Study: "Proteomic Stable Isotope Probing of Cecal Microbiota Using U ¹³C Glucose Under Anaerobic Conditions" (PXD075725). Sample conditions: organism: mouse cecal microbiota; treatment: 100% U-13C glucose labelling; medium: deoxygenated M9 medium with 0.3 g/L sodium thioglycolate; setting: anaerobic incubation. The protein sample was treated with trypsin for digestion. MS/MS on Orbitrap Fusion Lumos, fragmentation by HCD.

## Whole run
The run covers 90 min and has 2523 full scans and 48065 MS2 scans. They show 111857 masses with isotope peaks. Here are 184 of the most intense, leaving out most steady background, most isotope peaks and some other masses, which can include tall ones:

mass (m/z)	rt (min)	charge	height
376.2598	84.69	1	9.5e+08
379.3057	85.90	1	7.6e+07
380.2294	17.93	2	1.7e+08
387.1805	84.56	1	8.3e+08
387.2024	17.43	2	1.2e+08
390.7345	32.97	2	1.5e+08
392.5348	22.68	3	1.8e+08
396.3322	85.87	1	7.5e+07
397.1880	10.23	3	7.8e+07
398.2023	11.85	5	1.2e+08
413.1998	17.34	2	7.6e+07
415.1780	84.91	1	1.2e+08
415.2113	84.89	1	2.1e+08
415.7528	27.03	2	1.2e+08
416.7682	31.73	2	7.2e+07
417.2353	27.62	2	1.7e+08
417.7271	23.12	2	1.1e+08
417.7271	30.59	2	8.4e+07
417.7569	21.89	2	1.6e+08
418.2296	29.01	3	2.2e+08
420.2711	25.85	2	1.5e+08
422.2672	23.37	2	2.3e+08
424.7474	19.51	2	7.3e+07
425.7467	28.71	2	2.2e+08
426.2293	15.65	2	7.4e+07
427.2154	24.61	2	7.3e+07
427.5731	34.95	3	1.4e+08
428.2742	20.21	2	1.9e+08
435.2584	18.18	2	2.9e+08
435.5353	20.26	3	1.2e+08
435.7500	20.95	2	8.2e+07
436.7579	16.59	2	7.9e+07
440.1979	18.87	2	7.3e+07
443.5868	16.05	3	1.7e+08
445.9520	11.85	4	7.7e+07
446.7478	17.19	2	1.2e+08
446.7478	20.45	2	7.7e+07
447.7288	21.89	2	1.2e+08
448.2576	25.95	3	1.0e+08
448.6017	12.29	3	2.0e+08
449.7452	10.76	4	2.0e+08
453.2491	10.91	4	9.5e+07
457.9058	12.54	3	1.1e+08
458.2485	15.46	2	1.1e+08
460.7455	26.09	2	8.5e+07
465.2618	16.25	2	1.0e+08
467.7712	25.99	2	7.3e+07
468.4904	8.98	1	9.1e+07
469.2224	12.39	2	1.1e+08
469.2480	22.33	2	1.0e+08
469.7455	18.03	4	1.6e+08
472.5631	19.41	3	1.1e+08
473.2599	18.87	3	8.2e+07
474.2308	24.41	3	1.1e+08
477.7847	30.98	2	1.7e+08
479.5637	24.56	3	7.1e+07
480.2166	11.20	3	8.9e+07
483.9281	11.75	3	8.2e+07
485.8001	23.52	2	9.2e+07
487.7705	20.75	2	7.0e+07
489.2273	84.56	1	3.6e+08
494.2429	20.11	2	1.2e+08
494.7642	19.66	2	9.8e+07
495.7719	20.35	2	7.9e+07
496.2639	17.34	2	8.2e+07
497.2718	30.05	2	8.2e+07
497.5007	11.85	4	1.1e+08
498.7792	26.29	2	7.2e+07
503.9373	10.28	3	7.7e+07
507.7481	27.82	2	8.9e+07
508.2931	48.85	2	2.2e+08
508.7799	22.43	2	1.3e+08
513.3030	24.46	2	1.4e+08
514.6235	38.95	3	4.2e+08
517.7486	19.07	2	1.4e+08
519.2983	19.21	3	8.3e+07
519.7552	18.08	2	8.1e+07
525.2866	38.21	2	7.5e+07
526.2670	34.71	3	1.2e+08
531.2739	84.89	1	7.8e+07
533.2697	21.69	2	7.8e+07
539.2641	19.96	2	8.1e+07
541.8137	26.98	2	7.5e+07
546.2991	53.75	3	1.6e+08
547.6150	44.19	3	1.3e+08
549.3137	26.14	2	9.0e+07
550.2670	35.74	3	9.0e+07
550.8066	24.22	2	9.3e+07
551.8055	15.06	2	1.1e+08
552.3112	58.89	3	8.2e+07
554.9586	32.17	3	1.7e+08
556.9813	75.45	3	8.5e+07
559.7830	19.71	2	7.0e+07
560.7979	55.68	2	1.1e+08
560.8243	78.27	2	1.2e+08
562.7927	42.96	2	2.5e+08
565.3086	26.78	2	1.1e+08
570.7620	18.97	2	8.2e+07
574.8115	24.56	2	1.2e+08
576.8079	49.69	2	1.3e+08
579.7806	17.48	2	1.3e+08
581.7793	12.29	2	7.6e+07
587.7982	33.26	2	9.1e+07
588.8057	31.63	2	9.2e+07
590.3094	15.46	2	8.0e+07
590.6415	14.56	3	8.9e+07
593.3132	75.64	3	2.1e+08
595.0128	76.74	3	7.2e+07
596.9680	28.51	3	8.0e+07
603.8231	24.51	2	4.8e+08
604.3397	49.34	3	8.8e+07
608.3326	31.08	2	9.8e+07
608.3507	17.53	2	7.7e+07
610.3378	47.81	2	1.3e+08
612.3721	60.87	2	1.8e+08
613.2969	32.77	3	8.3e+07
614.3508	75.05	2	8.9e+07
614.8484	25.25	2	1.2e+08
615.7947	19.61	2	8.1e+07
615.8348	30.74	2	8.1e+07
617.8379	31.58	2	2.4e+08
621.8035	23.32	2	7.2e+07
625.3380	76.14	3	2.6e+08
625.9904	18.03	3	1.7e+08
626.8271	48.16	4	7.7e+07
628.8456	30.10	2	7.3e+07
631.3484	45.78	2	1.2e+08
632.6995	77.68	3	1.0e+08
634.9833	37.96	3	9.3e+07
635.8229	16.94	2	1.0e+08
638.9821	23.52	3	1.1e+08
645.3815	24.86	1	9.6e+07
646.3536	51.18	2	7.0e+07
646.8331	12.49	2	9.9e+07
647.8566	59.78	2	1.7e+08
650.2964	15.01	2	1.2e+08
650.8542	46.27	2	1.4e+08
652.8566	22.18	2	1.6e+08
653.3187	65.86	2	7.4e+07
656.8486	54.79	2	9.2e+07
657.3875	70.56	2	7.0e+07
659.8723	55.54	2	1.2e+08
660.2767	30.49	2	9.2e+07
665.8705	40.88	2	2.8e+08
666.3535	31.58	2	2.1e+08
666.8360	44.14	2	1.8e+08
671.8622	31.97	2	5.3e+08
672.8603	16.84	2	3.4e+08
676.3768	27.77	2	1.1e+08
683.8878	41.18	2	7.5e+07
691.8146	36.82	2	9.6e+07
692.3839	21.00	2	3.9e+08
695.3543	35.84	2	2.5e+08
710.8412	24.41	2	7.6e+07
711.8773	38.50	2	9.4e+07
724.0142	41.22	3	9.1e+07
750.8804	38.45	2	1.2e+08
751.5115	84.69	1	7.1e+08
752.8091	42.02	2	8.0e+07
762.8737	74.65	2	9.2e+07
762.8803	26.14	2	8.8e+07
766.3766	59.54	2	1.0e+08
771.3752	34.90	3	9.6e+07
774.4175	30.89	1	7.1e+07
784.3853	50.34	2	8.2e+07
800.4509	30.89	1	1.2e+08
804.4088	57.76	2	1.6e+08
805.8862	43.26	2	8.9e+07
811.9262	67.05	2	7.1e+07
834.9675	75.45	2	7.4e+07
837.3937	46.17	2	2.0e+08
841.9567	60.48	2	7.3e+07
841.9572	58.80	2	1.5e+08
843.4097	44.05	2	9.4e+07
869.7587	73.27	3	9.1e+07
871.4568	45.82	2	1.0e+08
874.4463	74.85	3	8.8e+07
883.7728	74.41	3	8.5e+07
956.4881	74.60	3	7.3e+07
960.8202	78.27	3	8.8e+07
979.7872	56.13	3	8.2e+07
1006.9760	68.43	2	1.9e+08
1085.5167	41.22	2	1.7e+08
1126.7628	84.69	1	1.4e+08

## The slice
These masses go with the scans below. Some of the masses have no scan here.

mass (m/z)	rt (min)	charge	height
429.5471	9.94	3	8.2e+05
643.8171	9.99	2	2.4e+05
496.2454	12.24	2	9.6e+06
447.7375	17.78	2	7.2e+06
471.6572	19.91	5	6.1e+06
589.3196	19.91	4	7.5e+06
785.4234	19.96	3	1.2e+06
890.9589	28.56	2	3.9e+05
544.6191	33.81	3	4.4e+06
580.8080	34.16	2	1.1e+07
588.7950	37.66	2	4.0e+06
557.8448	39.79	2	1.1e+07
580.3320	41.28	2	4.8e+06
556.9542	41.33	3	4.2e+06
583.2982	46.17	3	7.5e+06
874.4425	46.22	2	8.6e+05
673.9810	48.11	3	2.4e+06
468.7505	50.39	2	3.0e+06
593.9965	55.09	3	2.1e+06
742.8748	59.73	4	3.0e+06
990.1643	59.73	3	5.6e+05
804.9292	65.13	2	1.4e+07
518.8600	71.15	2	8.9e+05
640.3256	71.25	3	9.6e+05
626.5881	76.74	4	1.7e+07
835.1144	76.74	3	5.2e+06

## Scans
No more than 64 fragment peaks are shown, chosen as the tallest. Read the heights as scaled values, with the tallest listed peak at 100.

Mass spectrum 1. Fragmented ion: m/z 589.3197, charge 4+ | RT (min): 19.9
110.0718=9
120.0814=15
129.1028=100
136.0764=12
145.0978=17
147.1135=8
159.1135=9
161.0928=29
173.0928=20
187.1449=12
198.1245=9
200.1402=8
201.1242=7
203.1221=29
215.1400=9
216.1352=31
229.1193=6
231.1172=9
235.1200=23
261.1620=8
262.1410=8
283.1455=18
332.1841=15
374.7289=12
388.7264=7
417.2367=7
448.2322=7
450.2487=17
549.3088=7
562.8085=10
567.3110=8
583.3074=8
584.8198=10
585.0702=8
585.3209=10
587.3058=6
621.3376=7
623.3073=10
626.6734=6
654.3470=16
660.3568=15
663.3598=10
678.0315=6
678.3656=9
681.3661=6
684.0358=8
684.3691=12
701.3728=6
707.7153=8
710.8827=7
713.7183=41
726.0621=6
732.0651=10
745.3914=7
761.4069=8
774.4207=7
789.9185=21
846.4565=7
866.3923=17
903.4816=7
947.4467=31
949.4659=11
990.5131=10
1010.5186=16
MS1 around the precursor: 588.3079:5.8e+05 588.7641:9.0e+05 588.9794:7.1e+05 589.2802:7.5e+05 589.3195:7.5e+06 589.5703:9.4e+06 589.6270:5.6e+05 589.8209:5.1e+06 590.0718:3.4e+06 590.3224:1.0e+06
Peptide candidates:
1. SKPHVNIGTIGHVDHGKTTLTAA: 99%
Ion assignments:
* 713.7183 = y21+++
* 216.1352 = b2+
* 161.0928 = y2+
* 789.9185 = y16++
* 450.2487 = b4+
* 654.3470 = y13++
* 332.1841 = b6++
* 585.3209 = p-NH3++++ 13C
* 732.0651 = b21+++
* 663.3598 = b6+
* 584.8198 = p-H2O++++
* 110.0718 = Imm-H
* 198.1245 = b2-H2O+
* 585.0702 = p-NH3++++
* 262.1410 = y3+
* 761.4069 = y15++
* 448.2322 = internal PHVN
* 388.7264 = b7++
* 903.4816 = y18++
* 846.4565 = y17++
* 710.8827 = y14++
* 621.3376 = b12++
* 417.2367 = b8++
* 681.3661 = y20+++

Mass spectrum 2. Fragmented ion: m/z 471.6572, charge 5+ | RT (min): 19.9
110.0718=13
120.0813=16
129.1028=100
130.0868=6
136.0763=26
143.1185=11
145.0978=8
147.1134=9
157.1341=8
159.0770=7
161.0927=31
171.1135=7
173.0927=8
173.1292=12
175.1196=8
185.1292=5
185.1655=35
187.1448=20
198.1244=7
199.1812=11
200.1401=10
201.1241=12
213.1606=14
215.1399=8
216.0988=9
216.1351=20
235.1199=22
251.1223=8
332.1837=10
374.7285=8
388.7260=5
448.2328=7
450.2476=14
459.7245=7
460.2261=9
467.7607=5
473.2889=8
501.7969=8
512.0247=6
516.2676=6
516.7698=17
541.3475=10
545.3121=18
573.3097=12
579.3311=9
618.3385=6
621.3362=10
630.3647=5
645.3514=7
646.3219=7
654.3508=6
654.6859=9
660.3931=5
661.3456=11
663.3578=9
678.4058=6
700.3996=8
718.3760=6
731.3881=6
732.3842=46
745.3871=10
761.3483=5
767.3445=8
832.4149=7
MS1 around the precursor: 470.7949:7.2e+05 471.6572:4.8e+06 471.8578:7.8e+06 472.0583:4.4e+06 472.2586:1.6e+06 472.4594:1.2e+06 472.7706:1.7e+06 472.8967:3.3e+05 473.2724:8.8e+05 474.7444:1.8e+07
Same neutral mass as scan 1, in a different charge state and at about the same time. The peaks in common include scan 1's b2+, b4+, b6+, b6++, b7++ and y2+.
Peptide candidates:
1. SKPHVNIGTIGHVDHGKTTLTAA: 90%
Ion assignments:
* 161.0927 = y2+
* 216.1351 = b2+
* 450.2476 = b4+
* 110.0718 = Imm-H
* 332.1837 = b6++
* 663.3578 = b6+
* 198.1244 = b2-H2O+
* 645.3514 = b6-H2O+
* 388.7260 = b7++
* 467.7607 = b9++

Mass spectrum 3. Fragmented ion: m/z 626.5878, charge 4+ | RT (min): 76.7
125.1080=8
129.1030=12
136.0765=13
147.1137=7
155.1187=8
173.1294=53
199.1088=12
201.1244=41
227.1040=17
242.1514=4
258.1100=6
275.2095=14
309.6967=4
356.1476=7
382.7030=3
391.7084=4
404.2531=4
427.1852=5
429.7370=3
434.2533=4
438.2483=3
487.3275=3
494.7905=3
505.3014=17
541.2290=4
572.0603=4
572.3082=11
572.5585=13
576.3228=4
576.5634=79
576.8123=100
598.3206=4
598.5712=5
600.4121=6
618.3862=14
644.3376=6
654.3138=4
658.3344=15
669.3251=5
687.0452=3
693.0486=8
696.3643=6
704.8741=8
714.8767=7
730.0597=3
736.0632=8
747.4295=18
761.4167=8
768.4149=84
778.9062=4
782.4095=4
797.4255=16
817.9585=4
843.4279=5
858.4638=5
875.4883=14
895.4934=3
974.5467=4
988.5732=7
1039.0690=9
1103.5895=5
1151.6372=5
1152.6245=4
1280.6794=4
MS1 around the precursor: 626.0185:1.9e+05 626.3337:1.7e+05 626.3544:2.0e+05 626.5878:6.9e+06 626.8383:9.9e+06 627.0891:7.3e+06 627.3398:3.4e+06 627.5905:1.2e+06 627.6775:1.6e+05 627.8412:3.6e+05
Peptide candidates:
1. LSPEEANKLIQEYLQELTEKK: 99%
Ion assignments:
* 576.8123 = y19++++ 13C
* 768.4149 = y19+++
* 576.5634 = y19++++
* 173.1294 = a2+
* 201.1244 = b2+
* 747.4295 = y6+
* 505.3014 = y4+
* 227.1040 = internal PE
* 797.4255 = y20+++
* 275.2095 = y2+
* 618.3862 = y5+
* 875.4883 = y7+
* 136.0765 = Imm-Y
* 199.1088 = internal PE-CO
* 129.1030 = y1-H2O+
* 1039.0690 = y17++
* 693.0486 = y17+++
* 761.4167 = y12++
* 704.8741 = y11++
* 736.0632 = y18+++
* 988.5732 = y8+
* 147.1137 = y1+
* 356.1476 = internal PEE
* 696.3643 = y11-NH3++
* 258.1100 = internal QE
* 858.4638 = y7-NH3+
* 427.1852 = internal PEEA
* 1103.5895 = y18++
* 669.3251 = internal PEEANK
* 598.5712 = y20++++ 13C
* 1151.6372 = y9+
* 541.2290 = internal PEEAN
* 817.9585 = y13++
* 242.1514 = internal IQ
* 974.5467 = y16++
* 309.6967 = y5++
* 1280.6794 = y10+
* 576.3228 = y9++
* 598.3206 = y20++++
* 404.2531 = y3+
* 429.7370 = y7-NH3++
* 494.7905 = y8++
* 438.2483 = y7++

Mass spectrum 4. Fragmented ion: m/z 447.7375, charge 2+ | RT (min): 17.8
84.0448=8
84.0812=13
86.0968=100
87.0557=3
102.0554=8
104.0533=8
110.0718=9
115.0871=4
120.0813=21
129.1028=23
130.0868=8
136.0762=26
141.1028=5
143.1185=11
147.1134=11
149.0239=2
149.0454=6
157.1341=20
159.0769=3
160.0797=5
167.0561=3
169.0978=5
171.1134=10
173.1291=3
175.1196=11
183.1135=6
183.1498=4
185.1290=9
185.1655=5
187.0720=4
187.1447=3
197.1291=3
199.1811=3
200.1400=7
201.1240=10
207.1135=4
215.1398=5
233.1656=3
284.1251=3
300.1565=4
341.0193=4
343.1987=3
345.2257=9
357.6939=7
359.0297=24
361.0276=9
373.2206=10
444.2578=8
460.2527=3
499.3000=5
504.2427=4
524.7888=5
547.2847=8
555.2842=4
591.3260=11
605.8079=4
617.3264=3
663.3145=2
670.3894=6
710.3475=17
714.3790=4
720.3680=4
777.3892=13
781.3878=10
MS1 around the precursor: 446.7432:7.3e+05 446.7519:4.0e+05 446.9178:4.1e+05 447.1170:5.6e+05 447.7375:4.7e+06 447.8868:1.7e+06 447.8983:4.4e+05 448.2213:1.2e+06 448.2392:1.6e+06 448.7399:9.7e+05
Peptide candidates:
1. LAYEKDR: 20%
2. LASDYGLR: 15%
3. ALDYSGIR: 10%
4. another sequence or form: 55%
Ion assignments for the first candidate:
* 86.0968 = Imm-L/I
* 136.0762 = Imm-Y
* 157.1341 = a2+
* 710.3475 = y5+
* 84.0812 = Imm-K-NH3
* 175.1196 = y1+
* 781.3878 = y6+
* 185.1290 = b2+
* 84.0448 = Imm-E-H2O
* 547.2847 = y4+
* 102.0554 = Imm-E

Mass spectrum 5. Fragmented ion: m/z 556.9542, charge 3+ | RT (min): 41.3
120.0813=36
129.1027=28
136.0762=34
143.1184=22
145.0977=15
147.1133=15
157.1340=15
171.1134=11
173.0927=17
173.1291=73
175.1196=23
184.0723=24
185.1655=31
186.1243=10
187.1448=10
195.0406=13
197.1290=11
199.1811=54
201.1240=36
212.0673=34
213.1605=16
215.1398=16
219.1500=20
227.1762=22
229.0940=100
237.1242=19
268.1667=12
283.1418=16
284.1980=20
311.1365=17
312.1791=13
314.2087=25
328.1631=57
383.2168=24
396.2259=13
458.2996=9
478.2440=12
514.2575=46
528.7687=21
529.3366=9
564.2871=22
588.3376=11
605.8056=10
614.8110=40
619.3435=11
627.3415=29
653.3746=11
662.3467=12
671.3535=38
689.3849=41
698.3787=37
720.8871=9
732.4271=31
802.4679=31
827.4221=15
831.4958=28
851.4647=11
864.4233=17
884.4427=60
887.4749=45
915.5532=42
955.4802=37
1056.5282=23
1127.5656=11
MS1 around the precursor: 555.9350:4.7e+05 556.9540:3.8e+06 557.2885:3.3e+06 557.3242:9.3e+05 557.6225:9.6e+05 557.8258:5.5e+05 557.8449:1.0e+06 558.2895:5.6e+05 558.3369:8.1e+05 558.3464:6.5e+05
Peptide candidates:
1. NNVLTATAGEAIMAHR: 99%
Ion assignments:
* 229.0940 = b2+
* 884.4427 = y8+
* 328.1631 = b3+
* 514.2575 = y4+
* 614.8110 = y12++
* 671.3535 = y13++
* 698.3787 = y6+
* 955.4802 = y9+
* 212.0673 = b2-NH3+
* 185.1655 = internal VL-CO
* 627.3415 = y5+
* 314.2087 = internal VLT
* 383.2168 = y3+
* 1056.5282 = y10+
* 175.1196 = y1+
* 564.2871 = y11++
* 528.7687 = y10++
* 311.1365 = b3-NH3+
* 173.0927 = internal TA
* 215.1398 = internal LT
* 213.1605 = internal VL
* 145.0977 = internal TA-CO
* 827.4221 = y7+
* 312.1791 = y2+
* 478.2440 = y9++
* 662.3467 = y13-H2O++
* 1127.5656 = y11+
* 197.1290 = internal LT-H2O
* 187.1448 = internal LT-CO
* 605.8056 = y12-H2O++
* 720.8871 = y14++
Looks chimeric with: GLIVIQSSIGK, charge 2, m/z 557.85; its peaks: y1+ 147.1133, b2+ 171.1134, b3+ 284.1980, y6+ 619.3435, y7+ 732.4271, y8+ 831.4958

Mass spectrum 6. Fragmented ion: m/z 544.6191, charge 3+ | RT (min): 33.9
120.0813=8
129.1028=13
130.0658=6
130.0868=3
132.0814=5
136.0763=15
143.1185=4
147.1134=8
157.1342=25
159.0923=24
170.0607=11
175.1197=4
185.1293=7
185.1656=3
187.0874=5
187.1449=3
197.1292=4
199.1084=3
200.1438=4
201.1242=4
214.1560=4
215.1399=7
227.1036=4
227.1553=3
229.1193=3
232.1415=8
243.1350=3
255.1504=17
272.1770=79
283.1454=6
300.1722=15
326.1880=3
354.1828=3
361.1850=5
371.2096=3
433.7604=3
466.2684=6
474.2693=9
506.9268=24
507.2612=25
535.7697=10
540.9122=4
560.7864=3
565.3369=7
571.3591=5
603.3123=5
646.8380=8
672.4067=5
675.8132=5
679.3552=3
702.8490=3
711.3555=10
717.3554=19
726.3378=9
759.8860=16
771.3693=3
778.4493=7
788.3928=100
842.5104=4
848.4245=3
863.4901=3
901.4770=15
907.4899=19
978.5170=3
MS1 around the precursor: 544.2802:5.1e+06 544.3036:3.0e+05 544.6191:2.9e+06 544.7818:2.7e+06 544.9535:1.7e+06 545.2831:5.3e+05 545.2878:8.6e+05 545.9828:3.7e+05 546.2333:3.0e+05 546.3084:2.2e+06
Peptide candidates:
1. IPEGPVAEKWTNYK: 90%
Ion assignments:
* 507.2612 = y4-H2O+
* 506.9268 = y13+++
* 159.0923 = Imm-W
* 759.8860 = y13++
* 136.0763 = Imm-Y
* 129.1028 = y1-H2O+
* 711.3555 = y5+
* 646.8380 = y11++
* 147.1134 = y1+
* 130.0868 = y1-NH3+
* 702.8490 = y12-NH3++
* 560.7864 = y9-H2O++
Looks chimeric with: WIANELEGR, charge 2, m/z 544.28; its peaks: y1+ 175.1197, y2+ 232.1415, b2+ 300.1722, y3+ 361.1850, b3+ 371.2096, y4+ 474.2693, y5+ 603.3123, y6+ 717.3554, y7+ 788.3928, y8+ 901.4770

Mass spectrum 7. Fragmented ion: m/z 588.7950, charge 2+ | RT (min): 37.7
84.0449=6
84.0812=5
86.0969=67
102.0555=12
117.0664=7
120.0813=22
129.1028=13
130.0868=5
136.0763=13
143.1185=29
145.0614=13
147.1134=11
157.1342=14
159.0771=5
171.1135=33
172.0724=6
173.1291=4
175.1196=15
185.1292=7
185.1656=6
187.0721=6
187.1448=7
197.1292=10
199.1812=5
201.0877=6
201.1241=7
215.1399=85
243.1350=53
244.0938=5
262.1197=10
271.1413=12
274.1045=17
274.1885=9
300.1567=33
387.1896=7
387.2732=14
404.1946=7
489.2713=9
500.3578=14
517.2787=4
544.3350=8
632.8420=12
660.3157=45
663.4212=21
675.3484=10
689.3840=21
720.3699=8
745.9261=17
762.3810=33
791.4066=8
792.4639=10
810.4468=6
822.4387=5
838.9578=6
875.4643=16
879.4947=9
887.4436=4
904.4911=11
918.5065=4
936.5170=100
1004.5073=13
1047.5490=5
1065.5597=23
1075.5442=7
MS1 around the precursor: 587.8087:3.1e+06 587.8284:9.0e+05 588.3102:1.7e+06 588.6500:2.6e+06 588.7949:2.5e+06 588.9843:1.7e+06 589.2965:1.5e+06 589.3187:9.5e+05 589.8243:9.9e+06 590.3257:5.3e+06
Peptide candidates:
1. AAFNIPAGEMR: 60%
2. another sequence or form: 40%
Ion assignments:
* 86.0969 = Imm-L/I
* 660.3157 = y6+
* 120.0813 = Imm-F
* 175.1196 = y1+
* 102.0555 = Imm-E
* 404.1946 = b4+
* 84.0449 = Imm-E-H2O
* 517.2787 = b5+
* 887.4436 = y8+
Looks chimeric with: VAEISWDQVK, charge 2, m/z 587.81; its peaks: y1+ 147.1134, b2+ 171.1135, b3+ 300.1567, y4+ 489.2713, y5+ 675.3484, y6+ 762.3810, y7+ 875.4643, y8+ 1004.5073, y9+ 1075.5442

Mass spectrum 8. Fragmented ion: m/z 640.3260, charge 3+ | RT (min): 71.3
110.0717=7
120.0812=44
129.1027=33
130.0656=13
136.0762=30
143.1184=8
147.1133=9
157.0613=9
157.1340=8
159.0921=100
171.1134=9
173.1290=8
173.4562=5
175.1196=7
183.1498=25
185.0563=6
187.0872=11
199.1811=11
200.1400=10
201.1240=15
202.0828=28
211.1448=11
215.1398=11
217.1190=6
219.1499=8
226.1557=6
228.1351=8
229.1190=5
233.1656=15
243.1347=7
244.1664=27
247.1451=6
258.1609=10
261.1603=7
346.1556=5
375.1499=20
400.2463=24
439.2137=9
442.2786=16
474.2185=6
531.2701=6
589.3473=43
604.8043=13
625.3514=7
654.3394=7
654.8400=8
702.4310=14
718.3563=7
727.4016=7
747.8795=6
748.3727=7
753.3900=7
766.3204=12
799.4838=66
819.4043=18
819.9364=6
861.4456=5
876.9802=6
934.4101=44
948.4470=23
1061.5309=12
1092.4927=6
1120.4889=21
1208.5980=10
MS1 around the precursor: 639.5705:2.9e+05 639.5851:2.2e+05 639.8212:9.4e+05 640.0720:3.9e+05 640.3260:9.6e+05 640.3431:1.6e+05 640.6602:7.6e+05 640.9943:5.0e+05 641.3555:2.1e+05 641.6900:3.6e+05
Peptide candidates:
1. MGIHPDDPAWPIFGLPR: 99%
Ion assignments:
* 159.0921 = Imm-W
* 799.4838 = y7+
* 120.0812 = Imm-F
* 934.4101 = b9+
* 589.3473 = y5+
* 183.1498 = internal PI-CO
* 400.2463 = y7++
* 1120.4889 = b10+
* 442.2786 = y4+
* 233.1656 = internal IF-CO
* 702.4310 = y6+
* 766.3204 = b7+
* 211.1448 = internal PI
* 439.2137 = b4+
* 171.1134 = internal GI
* 143.1184 = internal GI-CO
* 110.0717 = Imm-H
* 175.1196 = y1+
* 261.1603 = internal IF
* 1092.4927 = a10+

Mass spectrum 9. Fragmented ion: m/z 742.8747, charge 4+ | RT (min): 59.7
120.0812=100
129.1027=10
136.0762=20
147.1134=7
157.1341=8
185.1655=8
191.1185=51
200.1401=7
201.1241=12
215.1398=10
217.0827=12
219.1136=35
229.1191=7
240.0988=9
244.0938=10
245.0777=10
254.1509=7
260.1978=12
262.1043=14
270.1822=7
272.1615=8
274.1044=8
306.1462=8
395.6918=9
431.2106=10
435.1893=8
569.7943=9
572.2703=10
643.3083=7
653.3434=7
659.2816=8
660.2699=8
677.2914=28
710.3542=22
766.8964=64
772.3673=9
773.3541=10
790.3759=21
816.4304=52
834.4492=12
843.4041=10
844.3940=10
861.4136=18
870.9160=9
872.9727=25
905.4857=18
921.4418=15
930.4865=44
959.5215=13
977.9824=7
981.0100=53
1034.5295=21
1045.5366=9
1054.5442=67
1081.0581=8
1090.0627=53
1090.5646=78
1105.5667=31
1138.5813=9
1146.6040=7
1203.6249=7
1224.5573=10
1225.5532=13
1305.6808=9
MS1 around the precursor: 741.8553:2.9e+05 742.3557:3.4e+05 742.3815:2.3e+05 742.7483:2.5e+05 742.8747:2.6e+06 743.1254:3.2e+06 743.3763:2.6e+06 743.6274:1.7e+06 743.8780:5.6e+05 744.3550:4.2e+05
Peptide candidates:
1. FASEGANIAFTDLVIDENGKKTEEEIK: 99%
Ion assignments:
* 120.0812 = Imm-F
* 1090.5646 = y19++ 13C
* 1054.5442 = y18++
* 766.8964 = y13++
* 981.0100 = y17++
* 1090.0627 = y19++
* 816.4304 = y14++
* 191.1185 = a2+
* 930.4865 = y16++
* 219.1136 = b2+
* 677.2914 = b7+
* 872.9727 = y15++
* 710.3542 = y12++
* 790.3759 = b8+
* 861.4136 = b9+
* 1225.5532 = b12+ 13C
* 217.0827 = internal SE
* 260.1978 = y2+
* 201.1241 = internal DL-CO
* 129.1027 = y1-H2O+
* 844.3940 = b9-NH3+
* 244.0938 = internal EN
* 245.0777 = internal DE
* 843.4041 = b9-H2O+
* 773.3541 = b8-NH3+
* 1224.5573 = b12+
* 772.3673 = b8-H2O+
* 1045.5366 = y18-H2O++
* 306.1462 = b3+
* 1081.0581 = y19-H2O++
* 274.1044 = internal SEG
* 660.2699 = b7-NH3+
* 659.2816 = b7-H2O+
* 435.1893 = b4+
* 229.1191 = internal DL
* 147.1134 = y1+
* 1146.6040 = y20++
* 1203.6249 = y21++

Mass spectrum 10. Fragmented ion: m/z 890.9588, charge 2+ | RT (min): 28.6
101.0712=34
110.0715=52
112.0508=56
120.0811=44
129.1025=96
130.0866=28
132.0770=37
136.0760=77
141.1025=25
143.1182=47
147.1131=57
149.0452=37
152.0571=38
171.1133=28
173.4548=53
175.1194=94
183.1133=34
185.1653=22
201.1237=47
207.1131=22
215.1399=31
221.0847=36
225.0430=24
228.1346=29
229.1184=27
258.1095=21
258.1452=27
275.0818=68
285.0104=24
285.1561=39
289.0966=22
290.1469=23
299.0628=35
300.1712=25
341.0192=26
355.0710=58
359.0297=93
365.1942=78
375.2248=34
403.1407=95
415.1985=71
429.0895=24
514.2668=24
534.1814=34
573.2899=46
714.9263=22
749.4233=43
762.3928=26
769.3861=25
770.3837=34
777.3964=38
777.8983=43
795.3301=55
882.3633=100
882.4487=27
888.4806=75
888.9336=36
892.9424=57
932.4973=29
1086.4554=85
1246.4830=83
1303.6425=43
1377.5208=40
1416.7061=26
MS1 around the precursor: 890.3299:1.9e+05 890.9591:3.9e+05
Peptide candidates:
1. LNHLNQEGIIAQSGMR: 80%
2. another sequence or form: 20%
Ion assignments:
* 175.1194 = y1+
* 365.1942 = b3+
* 110.0715 = Imm-H
* 777.8983 = y14++ 13C
* 1303.6425 = y12+
* 777.3964 = y14++
* 101.0712 = Imm-Q
* 228.1346 = b2+
* 932.4973 = y9+
* 882.4487 = p-NH3++
* 762.3928 = y7+

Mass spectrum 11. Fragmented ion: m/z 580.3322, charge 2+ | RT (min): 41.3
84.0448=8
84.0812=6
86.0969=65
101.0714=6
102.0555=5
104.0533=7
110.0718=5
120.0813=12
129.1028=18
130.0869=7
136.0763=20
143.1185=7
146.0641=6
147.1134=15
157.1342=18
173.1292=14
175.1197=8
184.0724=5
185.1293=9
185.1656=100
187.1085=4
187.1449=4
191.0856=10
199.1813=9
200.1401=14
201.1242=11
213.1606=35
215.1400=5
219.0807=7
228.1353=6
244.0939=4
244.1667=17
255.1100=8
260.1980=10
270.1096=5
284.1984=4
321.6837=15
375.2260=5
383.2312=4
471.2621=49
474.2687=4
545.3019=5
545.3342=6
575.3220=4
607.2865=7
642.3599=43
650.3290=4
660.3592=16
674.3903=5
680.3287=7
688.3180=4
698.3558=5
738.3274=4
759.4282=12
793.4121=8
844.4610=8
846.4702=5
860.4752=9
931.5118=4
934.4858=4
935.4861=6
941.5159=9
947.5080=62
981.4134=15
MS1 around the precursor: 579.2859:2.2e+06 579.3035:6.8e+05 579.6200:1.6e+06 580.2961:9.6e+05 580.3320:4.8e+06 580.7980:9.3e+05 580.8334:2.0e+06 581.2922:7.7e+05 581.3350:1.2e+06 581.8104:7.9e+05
Peptide candidates:
1. IVTSAEDIALK: 80%
2. another sequence or form: 20%
Ion assignments:
* 185.1656 = a2+
* 86.0969 = Imm-L/I
* 947.5080 = y9+
* 213.1606 = b2+
* 129.1028 = y1-H2O+
* 147.1134 = y1+
* 759.4282 = y7+
* 260.1980 = y2+
* 84.0448 = Imm-E-H2O
* 130.0869 = y1-NH3+
* 84.0812 = Imm-K-NH3
* 102.0555 = Imm-E
* 383.2312 = b4-H2O+

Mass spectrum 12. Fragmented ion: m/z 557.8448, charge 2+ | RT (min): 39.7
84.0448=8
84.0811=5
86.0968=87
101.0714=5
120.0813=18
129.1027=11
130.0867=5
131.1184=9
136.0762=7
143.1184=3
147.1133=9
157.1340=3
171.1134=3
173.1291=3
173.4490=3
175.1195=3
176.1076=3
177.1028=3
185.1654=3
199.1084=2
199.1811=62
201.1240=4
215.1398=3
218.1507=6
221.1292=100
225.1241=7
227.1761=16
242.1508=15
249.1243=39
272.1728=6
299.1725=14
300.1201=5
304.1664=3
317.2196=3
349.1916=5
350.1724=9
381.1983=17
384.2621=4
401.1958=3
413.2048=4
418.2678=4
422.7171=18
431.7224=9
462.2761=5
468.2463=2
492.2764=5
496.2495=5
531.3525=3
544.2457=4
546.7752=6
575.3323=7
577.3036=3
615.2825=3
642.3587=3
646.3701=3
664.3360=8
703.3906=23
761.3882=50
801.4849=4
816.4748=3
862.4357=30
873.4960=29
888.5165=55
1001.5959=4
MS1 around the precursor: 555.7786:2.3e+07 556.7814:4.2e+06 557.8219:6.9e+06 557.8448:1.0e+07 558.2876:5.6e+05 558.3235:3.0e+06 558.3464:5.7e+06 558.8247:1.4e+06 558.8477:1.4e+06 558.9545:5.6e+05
Peptide candidates:
1. IISGNVLTGIK: 99%
Ion assignments:
* 86.0968 = Imm-L/I
* 199.1811 = a2+
* 888.5165 = y9+
* 227.1761 = b2+
* 129.1027 = y1-H2O+
* 147.1133 = y1+
* 130.0867 = y1-NH3+
* 84.0811 = Imm-K-NH3
* 418.2678 = y4+
* 801.4849 = y8+
* 1001.5959 = y10+
* 531.3525 = y5+
* 317.2196 = y3+
* 468.2463 = b5-NH3+
Looks chimeric with: IQGIGAGFVPR, charge 2, m/z 557.82; its peaks: y1+ 175.1195, b2+ 242.1508, y2+ 272.1728, b3+ 299.1725, y5+ 575.3323, y6+ 646.3701, y7+ 703.3906, y8+ 816.4748, y9+ 873.4960

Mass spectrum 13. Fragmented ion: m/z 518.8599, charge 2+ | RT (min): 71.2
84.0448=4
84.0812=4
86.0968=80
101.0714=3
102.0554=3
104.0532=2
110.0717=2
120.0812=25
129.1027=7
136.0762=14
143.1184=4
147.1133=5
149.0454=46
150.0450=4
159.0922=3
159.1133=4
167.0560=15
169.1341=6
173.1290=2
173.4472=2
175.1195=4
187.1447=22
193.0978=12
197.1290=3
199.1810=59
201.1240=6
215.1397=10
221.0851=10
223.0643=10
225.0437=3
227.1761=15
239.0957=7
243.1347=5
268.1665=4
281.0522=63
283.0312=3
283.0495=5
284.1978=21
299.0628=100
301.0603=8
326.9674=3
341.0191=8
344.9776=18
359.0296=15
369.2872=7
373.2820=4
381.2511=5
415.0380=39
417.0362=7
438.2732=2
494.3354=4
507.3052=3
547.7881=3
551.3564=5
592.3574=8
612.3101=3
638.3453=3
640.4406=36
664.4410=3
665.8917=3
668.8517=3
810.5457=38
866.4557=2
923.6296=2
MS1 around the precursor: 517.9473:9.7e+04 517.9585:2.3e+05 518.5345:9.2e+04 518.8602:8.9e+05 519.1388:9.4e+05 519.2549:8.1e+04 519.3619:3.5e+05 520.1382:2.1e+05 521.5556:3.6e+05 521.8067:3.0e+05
Peptide candidates:
1. LIGLPGIILK: 99%
Ion assignments:
* 86.0968 = Imm-L/I
* 199.1810 = a2+
* 810.5457 = y8+
* 640.4406 = y6+
* 284.1978 = b3+
* 227.1761 = b2+
* 129.1027 = y1-H2O+
* 381.2511 = internal IGLP
* 551.3564 = b6+
* 147.1133 = y1+
* 268.1665 = internal GLP
* 373.2820 = y3+
* 84.0812 = Imm-K-NH3
* 494.3354 = b5+
* 664.4410 = b7+
* 923.6296 = y9+

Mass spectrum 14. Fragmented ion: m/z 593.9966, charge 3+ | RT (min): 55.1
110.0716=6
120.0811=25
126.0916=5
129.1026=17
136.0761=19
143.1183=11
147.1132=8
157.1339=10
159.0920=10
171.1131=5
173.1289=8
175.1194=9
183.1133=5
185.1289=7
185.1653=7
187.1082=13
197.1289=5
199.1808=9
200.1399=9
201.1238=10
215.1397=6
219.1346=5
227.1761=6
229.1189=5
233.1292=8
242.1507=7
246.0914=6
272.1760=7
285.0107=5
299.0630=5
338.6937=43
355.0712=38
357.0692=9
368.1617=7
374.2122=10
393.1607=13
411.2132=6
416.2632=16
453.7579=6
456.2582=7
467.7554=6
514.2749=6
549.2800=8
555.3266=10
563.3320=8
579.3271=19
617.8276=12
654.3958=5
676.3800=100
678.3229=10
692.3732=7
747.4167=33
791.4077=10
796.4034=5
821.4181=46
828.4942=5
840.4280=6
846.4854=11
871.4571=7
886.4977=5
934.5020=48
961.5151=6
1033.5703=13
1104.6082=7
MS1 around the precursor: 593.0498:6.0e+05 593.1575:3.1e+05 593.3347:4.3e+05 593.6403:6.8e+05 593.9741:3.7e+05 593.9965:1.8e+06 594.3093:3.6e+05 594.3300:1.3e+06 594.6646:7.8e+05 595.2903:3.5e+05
Peptide candidates:
1. AIQHIEEIVAPYALGR: 99%
Ion assignments:
* 676.3800 = y6+
* 934.5020 = b8+
* 821.4181 = b7+
* 338.6937 = y6++
* 747.4167 = y7+
* 136.0761 = Imm-Y
* 579.3271 = y5+
* 416.2632 = y4+
* 1033.5703 = b9+
* 143.1183 = internal VA-CO
* 846.4854 = y8+
* 157.1339 = a2+
* 374.2122 = y7++
* 175.1194 = y1+
* 563.3320 = b5+
* 185.1289 = b2+
* 1104.6082 = b10+
* 242.1507 = internal IQ
* 692.3732 = b6+
* 467.7554 = b8++
* 411.2132 = b7++
* 110.0716 = Imm-H
* 171.1131 = internal VA

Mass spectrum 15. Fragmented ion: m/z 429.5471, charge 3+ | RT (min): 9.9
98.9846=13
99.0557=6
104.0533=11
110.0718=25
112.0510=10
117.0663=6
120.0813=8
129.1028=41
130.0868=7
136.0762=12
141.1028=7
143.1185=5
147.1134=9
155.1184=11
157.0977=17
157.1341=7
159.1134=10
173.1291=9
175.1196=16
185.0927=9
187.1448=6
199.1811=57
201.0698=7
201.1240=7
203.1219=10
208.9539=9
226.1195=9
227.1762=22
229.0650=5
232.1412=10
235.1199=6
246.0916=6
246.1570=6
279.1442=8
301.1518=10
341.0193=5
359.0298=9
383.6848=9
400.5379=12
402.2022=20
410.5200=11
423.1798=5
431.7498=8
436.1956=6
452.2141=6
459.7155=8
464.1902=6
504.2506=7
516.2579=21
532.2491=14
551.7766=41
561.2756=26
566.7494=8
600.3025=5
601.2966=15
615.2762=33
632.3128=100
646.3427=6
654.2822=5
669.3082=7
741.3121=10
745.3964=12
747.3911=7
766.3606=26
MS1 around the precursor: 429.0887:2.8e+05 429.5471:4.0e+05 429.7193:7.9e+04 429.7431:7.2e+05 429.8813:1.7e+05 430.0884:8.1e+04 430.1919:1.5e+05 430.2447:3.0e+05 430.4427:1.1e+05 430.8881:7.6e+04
Peptide candidates:
1. SPALDSC[Carbamidomethyl]PQRR: 95%
Ion assignments:
* 551.7766 = y9++
* 516.2579 = y8++
* 402.2022 = y6++
* 157.0977 = a2+
* 175.1196 = y1+
* 400.5379 = y10+++
* 185.0927 = b2+
* 459.7155 = y7++
* 600.3025 = y10++

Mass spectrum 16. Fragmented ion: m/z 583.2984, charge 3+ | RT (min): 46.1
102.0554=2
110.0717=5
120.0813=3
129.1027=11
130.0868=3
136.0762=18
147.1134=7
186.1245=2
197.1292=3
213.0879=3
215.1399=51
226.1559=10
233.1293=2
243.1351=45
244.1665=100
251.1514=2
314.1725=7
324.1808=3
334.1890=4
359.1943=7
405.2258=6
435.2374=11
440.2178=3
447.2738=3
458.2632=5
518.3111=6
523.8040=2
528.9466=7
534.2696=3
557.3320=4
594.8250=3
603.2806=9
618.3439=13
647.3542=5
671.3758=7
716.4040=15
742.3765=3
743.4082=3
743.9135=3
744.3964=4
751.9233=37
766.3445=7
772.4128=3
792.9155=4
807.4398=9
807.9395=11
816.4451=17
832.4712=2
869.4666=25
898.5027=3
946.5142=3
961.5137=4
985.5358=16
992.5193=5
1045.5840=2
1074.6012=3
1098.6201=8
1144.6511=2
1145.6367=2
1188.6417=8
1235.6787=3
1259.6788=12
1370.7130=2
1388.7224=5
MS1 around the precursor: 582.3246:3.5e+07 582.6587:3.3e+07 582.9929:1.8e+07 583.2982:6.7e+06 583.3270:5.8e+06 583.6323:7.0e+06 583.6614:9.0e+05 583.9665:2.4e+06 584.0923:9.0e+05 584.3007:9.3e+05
Peptide candidates:
1. YPDVQYLPGERPWK: 95%
Ion assignments:
* 869.4666 = y7+
* 136.0762 = Imm-Y
* 435.2374 = y7++
* 129.1027 = y1-H2O+
* 603.2806 = b5+
* 147.1134 = y1+
* 766.3445 = b6+
* 528.9466 = y13+++
* 792.9155 = y13++
* 744.3964 = y12++
* 772.4128 = y6+
* 130.0868 = y1-NH3+
* 102.0554 = Imm-E
* 233.1293 = a2+
Looks chimeric with: IEAPVHISNLNVVDPK, charge 3, m/z 582.32; its peaks: b2+ 243.1351, y2+ 244.1665, b3+ 314.1725, y3+ 359.1943, y4+ 458.2632, y5+ 557.3320, b6+ 647.3542, y6+ 671.3758, y8+ 898.5027, b9+ 961.5137, y9+ 985.5358, b10+ 1074.6012, y10+ 1098.6201, b11+ 1188.6417, y11+ 1235.6787

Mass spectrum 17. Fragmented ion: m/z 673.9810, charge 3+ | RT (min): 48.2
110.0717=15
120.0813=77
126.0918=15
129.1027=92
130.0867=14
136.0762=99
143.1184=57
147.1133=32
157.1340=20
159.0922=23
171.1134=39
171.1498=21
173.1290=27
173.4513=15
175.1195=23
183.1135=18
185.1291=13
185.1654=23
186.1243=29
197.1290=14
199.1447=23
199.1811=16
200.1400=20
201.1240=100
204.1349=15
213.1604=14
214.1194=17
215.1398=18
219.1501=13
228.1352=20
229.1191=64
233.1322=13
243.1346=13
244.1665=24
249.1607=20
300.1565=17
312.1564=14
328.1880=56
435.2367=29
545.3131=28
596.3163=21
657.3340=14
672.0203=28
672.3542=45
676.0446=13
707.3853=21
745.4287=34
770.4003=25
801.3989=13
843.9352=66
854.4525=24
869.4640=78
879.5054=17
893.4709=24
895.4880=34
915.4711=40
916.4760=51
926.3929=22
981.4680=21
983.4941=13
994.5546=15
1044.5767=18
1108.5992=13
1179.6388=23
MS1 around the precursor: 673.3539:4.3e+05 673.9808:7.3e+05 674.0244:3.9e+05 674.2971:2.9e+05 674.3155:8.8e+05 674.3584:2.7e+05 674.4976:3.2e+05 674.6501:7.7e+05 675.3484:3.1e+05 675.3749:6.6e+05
Peptide candidates:
1. FDFKDGSELGNNTYDLGK: 60%
2. another sequence or form: 40%
Ion assignments:
* 136.0762 = Imm-Y
* 129.1027 = y1-H2O+
* 120.0813 = Imm-F
* 147.1133 = y1+
* 186.1243 = y2-H2O+
* 926.3929 = b8+
* 981.4680 = y9+
* 204.1349 = y2+
* 130.0867 = y1-NH3+

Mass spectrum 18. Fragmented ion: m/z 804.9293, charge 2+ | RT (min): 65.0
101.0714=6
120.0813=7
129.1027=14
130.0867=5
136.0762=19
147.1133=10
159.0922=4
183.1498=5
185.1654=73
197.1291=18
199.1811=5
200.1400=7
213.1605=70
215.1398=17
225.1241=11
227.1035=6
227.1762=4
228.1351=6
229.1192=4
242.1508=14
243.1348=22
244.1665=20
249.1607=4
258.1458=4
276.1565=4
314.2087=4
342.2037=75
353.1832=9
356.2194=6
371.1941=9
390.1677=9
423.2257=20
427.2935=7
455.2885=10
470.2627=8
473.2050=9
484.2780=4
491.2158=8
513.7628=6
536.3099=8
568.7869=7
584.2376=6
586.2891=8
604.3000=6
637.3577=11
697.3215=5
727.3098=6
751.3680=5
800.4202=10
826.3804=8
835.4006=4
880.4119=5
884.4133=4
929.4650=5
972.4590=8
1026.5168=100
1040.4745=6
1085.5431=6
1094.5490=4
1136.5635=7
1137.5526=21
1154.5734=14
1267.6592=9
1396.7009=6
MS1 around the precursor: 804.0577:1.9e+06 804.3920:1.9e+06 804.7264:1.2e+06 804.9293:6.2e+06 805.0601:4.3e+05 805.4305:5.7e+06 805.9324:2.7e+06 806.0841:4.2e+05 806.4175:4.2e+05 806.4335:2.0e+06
Peptide candidates:
1. VLEIQPEYTIFEK: 99%
Ion assignments:
* 1026.5168 = y8+
* 342.2037 = b3+
* 185.1654 = a2+
* 213.1605 = b2+
* 243.1348 = internal LE
* 1137.5526 = y9-NH3+
* 423.2257 = y3+
* 136.0762 = Imm-Y
* 197.1291 = internal TI-H2O
* 215.1398 = internal TI
* 1154.5734 = y9+
* 242.1508 = internal IQ
* 129.1027 = y1-H2O+
* 225.1241 = internal LE-H2O
* 637.3577 = y5+
* 455.2885 = b4+
* 147.1133 = y1+
* 800.4202 = y6+
* 353.1832 = internal EIQ-H2O
* 1267.6592 = y10+
* 371.1941 = internal EIQ
* 390.1677 = internal PEY
* 491.2158 = internal PEYT
* 536.3099 = y4+
* 568.7869 = y9-H2O++
* 427.2935 = a4+
* 120.0813 = Imm-F
* 1136.5635 = y9-H2O+
* 227.1035 = internal PE
* 604.3000 = internal PEYTI
* 1396.7009 = y11+
* 356.2194 = internal LEI
* 101.0714 = Imm-Q
* 513.7628 = y8++
* 130.0867 = y1-NH3+
* 929.4650 = y7+
* 751.3680 = internal PEYTIF
* 484.2780 = internal LEIQ
* 276.1565 = y2+
* 314.2087 = a3+
* 258.1458 = y2-H2O+
Looks chimeric with: TKEPGANGEPLYLDVVEC[Carbamidomethyl]YAGK, charge 3, m/z 804.06; its peaks: y6+ 727.3098, y7+ 826.3804, b9+ 884.4133, y9+ 1040.4745, b11+ 1094.5490

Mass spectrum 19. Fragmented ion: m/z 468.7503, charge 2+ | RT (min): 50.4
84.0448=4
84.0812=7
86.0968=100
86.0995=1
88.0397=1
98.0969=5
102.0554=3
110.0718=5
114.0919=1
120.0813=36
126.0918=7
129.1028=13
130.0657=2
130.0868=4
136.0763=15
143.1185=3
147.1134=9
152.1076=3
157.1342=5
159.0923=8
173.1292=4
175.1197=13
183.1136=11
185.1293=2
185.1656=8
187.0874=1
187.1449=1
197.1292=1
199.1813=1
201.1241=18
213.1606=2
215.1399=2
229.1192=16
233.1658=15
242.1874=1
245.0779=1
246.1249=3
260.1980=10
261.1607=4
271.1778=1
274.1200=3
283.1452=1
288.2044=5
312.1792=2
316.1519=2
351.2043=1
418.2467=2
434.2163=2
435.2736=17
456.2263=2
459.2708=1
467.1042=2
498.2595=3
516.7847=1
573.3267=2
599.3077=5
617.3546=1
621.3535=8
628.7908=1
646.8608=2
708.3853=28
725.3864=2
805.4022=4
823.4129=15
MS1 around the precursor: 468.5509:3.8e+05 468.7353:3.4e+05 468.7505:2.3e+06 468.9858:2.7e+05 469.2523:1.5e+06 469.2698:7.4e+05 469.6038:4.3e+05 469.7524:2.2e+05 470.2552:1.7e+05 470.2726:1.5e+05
Peptide candidates:
1. LDSWFIR: 99%
Ion assignments:
* 86.0968 = Imm-L/I
* 120.0813 = Imm-F
* 708.3853 = y5+
* 201.1241 = a2+
* 435.2736 = y3+
* 229.1192 = b2+
* 823.4129 = y6+
* 233.1658 = internal FI-CO
* 175.1197 = y1+
* 621.3535 = y4+
* 159.0923 = Imm-W
* 288.2044 = y2+
* 805.4022 = y6-H2O+
* 261.1607 = internal FI
* 246.1249 = internal SW-CO
* 274.1200 = internal SW
* 316.1519 = b3+
* 418.2467 = y3-NH3+
* 88.0397 = Imm-D
* 271.1778 = y2-NH3+

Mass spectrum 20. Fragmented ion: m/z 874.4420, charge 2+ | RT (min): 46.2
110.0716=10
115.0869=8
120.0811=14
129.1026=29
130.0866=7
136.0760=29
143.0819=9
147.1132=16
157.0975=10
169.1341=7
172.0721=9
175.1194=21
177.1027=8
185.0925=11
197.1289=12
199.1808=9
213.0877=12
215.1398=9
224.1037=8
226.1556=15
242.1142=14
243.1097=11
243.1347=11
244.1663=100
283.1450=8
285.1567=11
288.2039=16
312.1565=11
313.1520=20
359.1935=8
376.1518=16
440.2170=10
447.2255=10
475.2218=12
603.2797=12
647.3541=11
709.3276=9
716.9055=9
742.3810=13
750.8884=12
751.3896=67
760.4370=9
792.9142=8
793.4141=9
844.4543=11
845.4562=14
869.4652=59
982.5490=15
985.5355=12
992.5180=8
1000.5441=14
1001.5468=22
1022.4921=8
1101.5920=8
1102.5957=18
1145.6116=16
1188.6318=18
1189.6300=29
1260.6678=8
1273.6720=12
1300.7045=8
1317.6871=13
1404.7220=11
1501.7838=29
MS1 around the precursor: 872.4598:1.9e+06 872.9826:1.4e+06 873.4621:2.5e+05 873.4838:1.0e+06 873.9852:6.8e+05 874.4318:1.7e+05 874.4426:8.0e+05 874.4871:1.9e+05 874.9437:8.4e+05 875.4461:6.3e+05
Same neutral mass as scan 16, in a different charge state and at about the same time. Shared peaks include scan 16's b5+, y1+, y7+ and y13++.
Peptide candidates:
1. YPDVQYLPGERPWK: 95%
Ion assignments:
* 869.4652 = y7+
* 129.1026 = y1-H2O+
* 136.0760 = Imm-Y
* 376.1518 = b3+
* 1145.6116 = y9+
* 147.1132 = y1+
* 982.5490 = y8+
* 603.2797 = b5+
* 475.2218 = b4+
* 1273.6720 = y10+
* 312.1565 = internal PDV
* 447.2255 = a4+
* 440.2170 = internal PDVQ
* 793.4141 = y13++ 13C
* 792.9142 = y13++
* 130.0866 = y1-NH3+
Looks chimeric with: IEAPVHISNLNVVDPK, charge 2, m/z 872.98; its peaks: b2+ 243.1347, y2+ 244.1663, y3+ 359.1935, b6+ 647.3541, b7+ 760.4370, y9+ 985.5355

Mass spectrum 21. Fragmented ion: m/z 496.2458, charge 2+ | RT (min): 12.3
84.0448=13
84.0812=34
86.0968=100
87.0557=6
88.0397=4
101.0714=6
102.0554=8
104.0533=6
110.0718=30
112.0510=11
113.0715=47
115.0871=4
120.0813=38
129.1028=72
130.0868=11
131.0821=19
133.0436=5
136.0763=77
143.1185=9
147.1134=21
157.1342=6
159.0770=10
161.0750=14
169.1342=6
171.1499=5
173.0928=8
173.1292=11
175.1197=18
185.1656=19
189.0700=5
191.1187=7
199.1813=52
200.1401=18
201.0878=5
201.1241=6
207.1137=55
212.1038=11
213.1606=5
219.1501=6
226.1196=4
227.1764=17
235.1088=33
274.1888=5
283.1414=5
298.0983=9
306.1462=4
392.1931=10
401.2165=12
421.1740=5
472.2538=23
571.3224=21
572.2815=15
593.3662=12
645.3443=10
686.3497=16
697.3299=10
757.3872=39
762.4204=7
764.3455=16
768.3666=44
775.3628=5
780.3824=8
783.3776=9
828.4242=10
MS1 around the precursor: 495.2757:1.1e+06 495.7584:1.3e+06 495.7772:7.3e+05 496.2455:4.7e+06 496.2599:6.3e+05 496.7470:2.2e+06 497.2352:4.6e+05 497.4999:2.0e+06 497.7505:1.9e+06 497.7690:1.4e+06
Peptide candidates:
1. YAADVAPER: 99%
Ion assignments:
* 136.0763 = Imm-Y
* 207.1137 = a2+
* 757.3872 = y7+
* 235.1088 = b2+
* 472.2538 = y4+
* 571.3224 = y5+
* 175.1197 = y1+
* 686.3497 = y6+
* 84.0448 = Imm-E-H2O
* 401.2165 = y3+
* 828.4242 = y8+
* 102.0554 = Imm-E
* 421.1740 = b4+
* 88.0397 = Imm-D
* 306.1462 = b3+

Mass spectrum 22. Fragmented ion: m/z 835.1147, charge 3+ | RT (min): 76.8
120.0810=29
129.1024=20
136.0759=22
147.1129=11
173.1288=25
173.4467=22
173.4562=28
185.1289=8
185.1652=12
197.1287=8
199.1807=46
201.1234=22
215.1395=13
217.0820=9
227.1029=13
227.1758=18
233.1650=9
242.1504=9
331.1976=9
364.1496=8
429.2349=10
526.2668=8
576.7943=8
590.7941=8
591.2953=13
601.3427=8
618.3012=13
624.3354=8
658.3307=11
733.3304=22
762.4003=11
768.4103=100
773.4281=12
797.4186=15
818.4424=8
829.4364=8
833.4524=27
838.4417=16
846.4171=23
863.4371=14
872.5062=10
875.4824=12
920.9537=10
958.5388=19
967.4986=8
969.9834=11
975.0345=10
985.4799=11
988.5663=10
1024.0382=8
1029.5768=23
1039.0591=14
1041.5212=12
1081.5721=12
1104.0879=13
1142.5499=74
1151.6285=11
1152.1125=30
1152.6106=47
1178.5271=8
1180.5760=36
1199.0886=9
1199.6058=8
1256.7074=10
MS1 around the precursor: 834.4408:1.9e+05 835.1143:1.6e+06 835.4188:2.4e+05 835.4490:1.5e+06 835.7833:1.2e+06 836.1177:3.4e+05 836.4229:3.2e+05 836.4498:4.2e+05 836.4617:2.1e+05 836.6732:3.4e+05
Same neutral mass as scan 3, at another charge and at about the same time. Recurring here: scan 3's b2+, y1+, y7+, y8+, y9+, y17++, y19+++ and y20+++.
Peptide candidates:
1. LSPEEANKLIQEYLQELTEKK: 90%
Ion assignments:
* 768.4103 = y19+++
* 1152.6106 = y19++ 13C
* 1152.1125 = y19++
* 173.1288 = a2+
* 136.0759 = Imm-Y
* 201.1234 = b2+
* 129.1024 = y1-H2O+
* 797.4186 = y20+++
* 1039.0591 = y17++
* 875.4824 = y7+
* 1151.6285 = y9+
* 147.1129 = y1+
* 988.5663 = y8+
* 429.2349 = y7-H2O++
* 829.4364 = p-NH3+++

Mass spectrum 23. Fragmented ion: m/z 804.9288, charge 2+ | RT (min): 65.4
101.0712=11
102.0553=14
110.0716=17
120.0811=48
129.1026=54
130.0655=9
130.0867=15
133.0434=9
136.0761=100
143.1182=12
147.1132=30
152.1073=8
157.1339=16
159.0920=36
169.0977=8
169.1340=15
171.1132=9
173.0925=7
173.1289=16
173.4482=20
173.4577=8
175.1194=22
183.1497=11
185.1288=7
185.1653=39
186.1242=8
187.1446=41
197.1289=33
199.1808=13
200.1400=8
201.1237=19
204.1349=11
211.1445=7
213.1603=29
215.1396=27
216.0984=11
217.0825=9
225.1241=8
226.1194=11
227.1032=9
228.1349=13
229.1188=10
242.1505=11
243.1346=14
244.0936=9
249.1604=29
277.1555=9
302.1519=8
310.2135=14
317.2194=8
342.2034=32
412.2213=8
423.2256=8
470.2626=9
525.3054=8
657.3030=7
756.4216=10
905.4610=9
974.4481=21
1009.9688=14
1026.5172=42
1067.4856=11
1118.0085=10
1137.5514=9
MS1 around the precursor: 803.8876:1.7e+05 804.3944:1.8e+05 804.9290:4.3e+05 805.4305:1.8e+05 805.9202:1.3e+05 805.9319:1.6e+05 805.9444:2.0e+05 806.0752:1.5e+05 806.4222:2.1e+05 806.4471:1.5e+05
Same precursor as scan 18 and at about the same time. Shared peaks include scan 18's b2+, b3+, y1+, y3+ and y8+.
Peptide candidates:
1. VLEIQPEYTIFEK: 90%
Ion assignments:
* 136.0761 = Imm-Y
* 129.1026 = y1-H2O+
* 120.0811 = Imm-F
* 1026.5172 = y8+
* 185.1653 = a2+
* 342.2034 = b3+
* 147.1132 = y1+
* 213.1603 = b2+
* 130.0867 = y1-NH3+
* 102.0553 = Imm-E
* 101.0712 = Imm-Q
* 1137.5514 = y9-NH3+
* 423.2256 = y3+

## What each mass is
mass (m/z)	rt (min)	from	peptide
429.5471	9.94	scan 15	SPALDSC[Carbamidomethyl]PQRR
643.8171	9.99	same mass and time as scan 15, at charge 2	SPALDSC[Carbamidomethyl]PQRR
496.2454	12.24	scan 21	YAADVAPER
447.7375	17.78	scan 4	LAYEKDR (only a guess)
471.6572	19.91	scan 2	SKPHVNIGTIGHVDHGKTTLTAA
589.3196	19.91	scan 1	SKPHVNIGTIGHVDHGKTTLTAA
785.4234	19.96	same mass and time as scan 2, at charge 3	SKPHVNIGTIGHVDHGKTTLTAA
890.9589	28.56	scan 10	LNHLNQEGIIAQSGMR (uncertain)
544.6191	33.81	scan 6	IPEGPVAEKWTNYK
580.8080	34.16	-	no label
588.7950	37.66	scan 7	AAFNIPAGEMR (uncertain)
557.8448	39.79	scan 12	IISGNVLTGIK
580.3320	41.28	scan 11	IVTSAEDIALK (uncertain)
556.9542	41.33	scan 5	NNVLTATAGEAIMAHR
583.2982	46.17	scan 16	YPDVQYLPGERPWK
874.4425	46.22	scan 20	YPDVQYLPGERPWK
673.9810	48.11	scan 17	FDFKDGSELGNNTYDLGK (uncertain)
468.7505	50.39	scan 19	LDSWFIR
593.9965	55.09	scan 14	AIQHIEEIVAPYALGR
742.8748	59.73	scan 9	FASEGANIAFTDLVIDENGKKTEEEIK
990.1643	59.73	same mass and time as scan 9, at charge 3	FASEGANIAFTDLVIDENGKKTEEEIK
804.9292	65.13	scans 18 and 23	VLEIQPEYTIFEK
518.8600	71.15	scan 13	LIGLPGIILK
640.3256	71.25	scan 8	MGIHPDDPAWPIFGLPR
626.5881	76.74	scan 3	LSPEEANKLIQEYLQELTEKK
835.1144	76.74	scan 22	LSPEEANKLIQEYLQELTEKK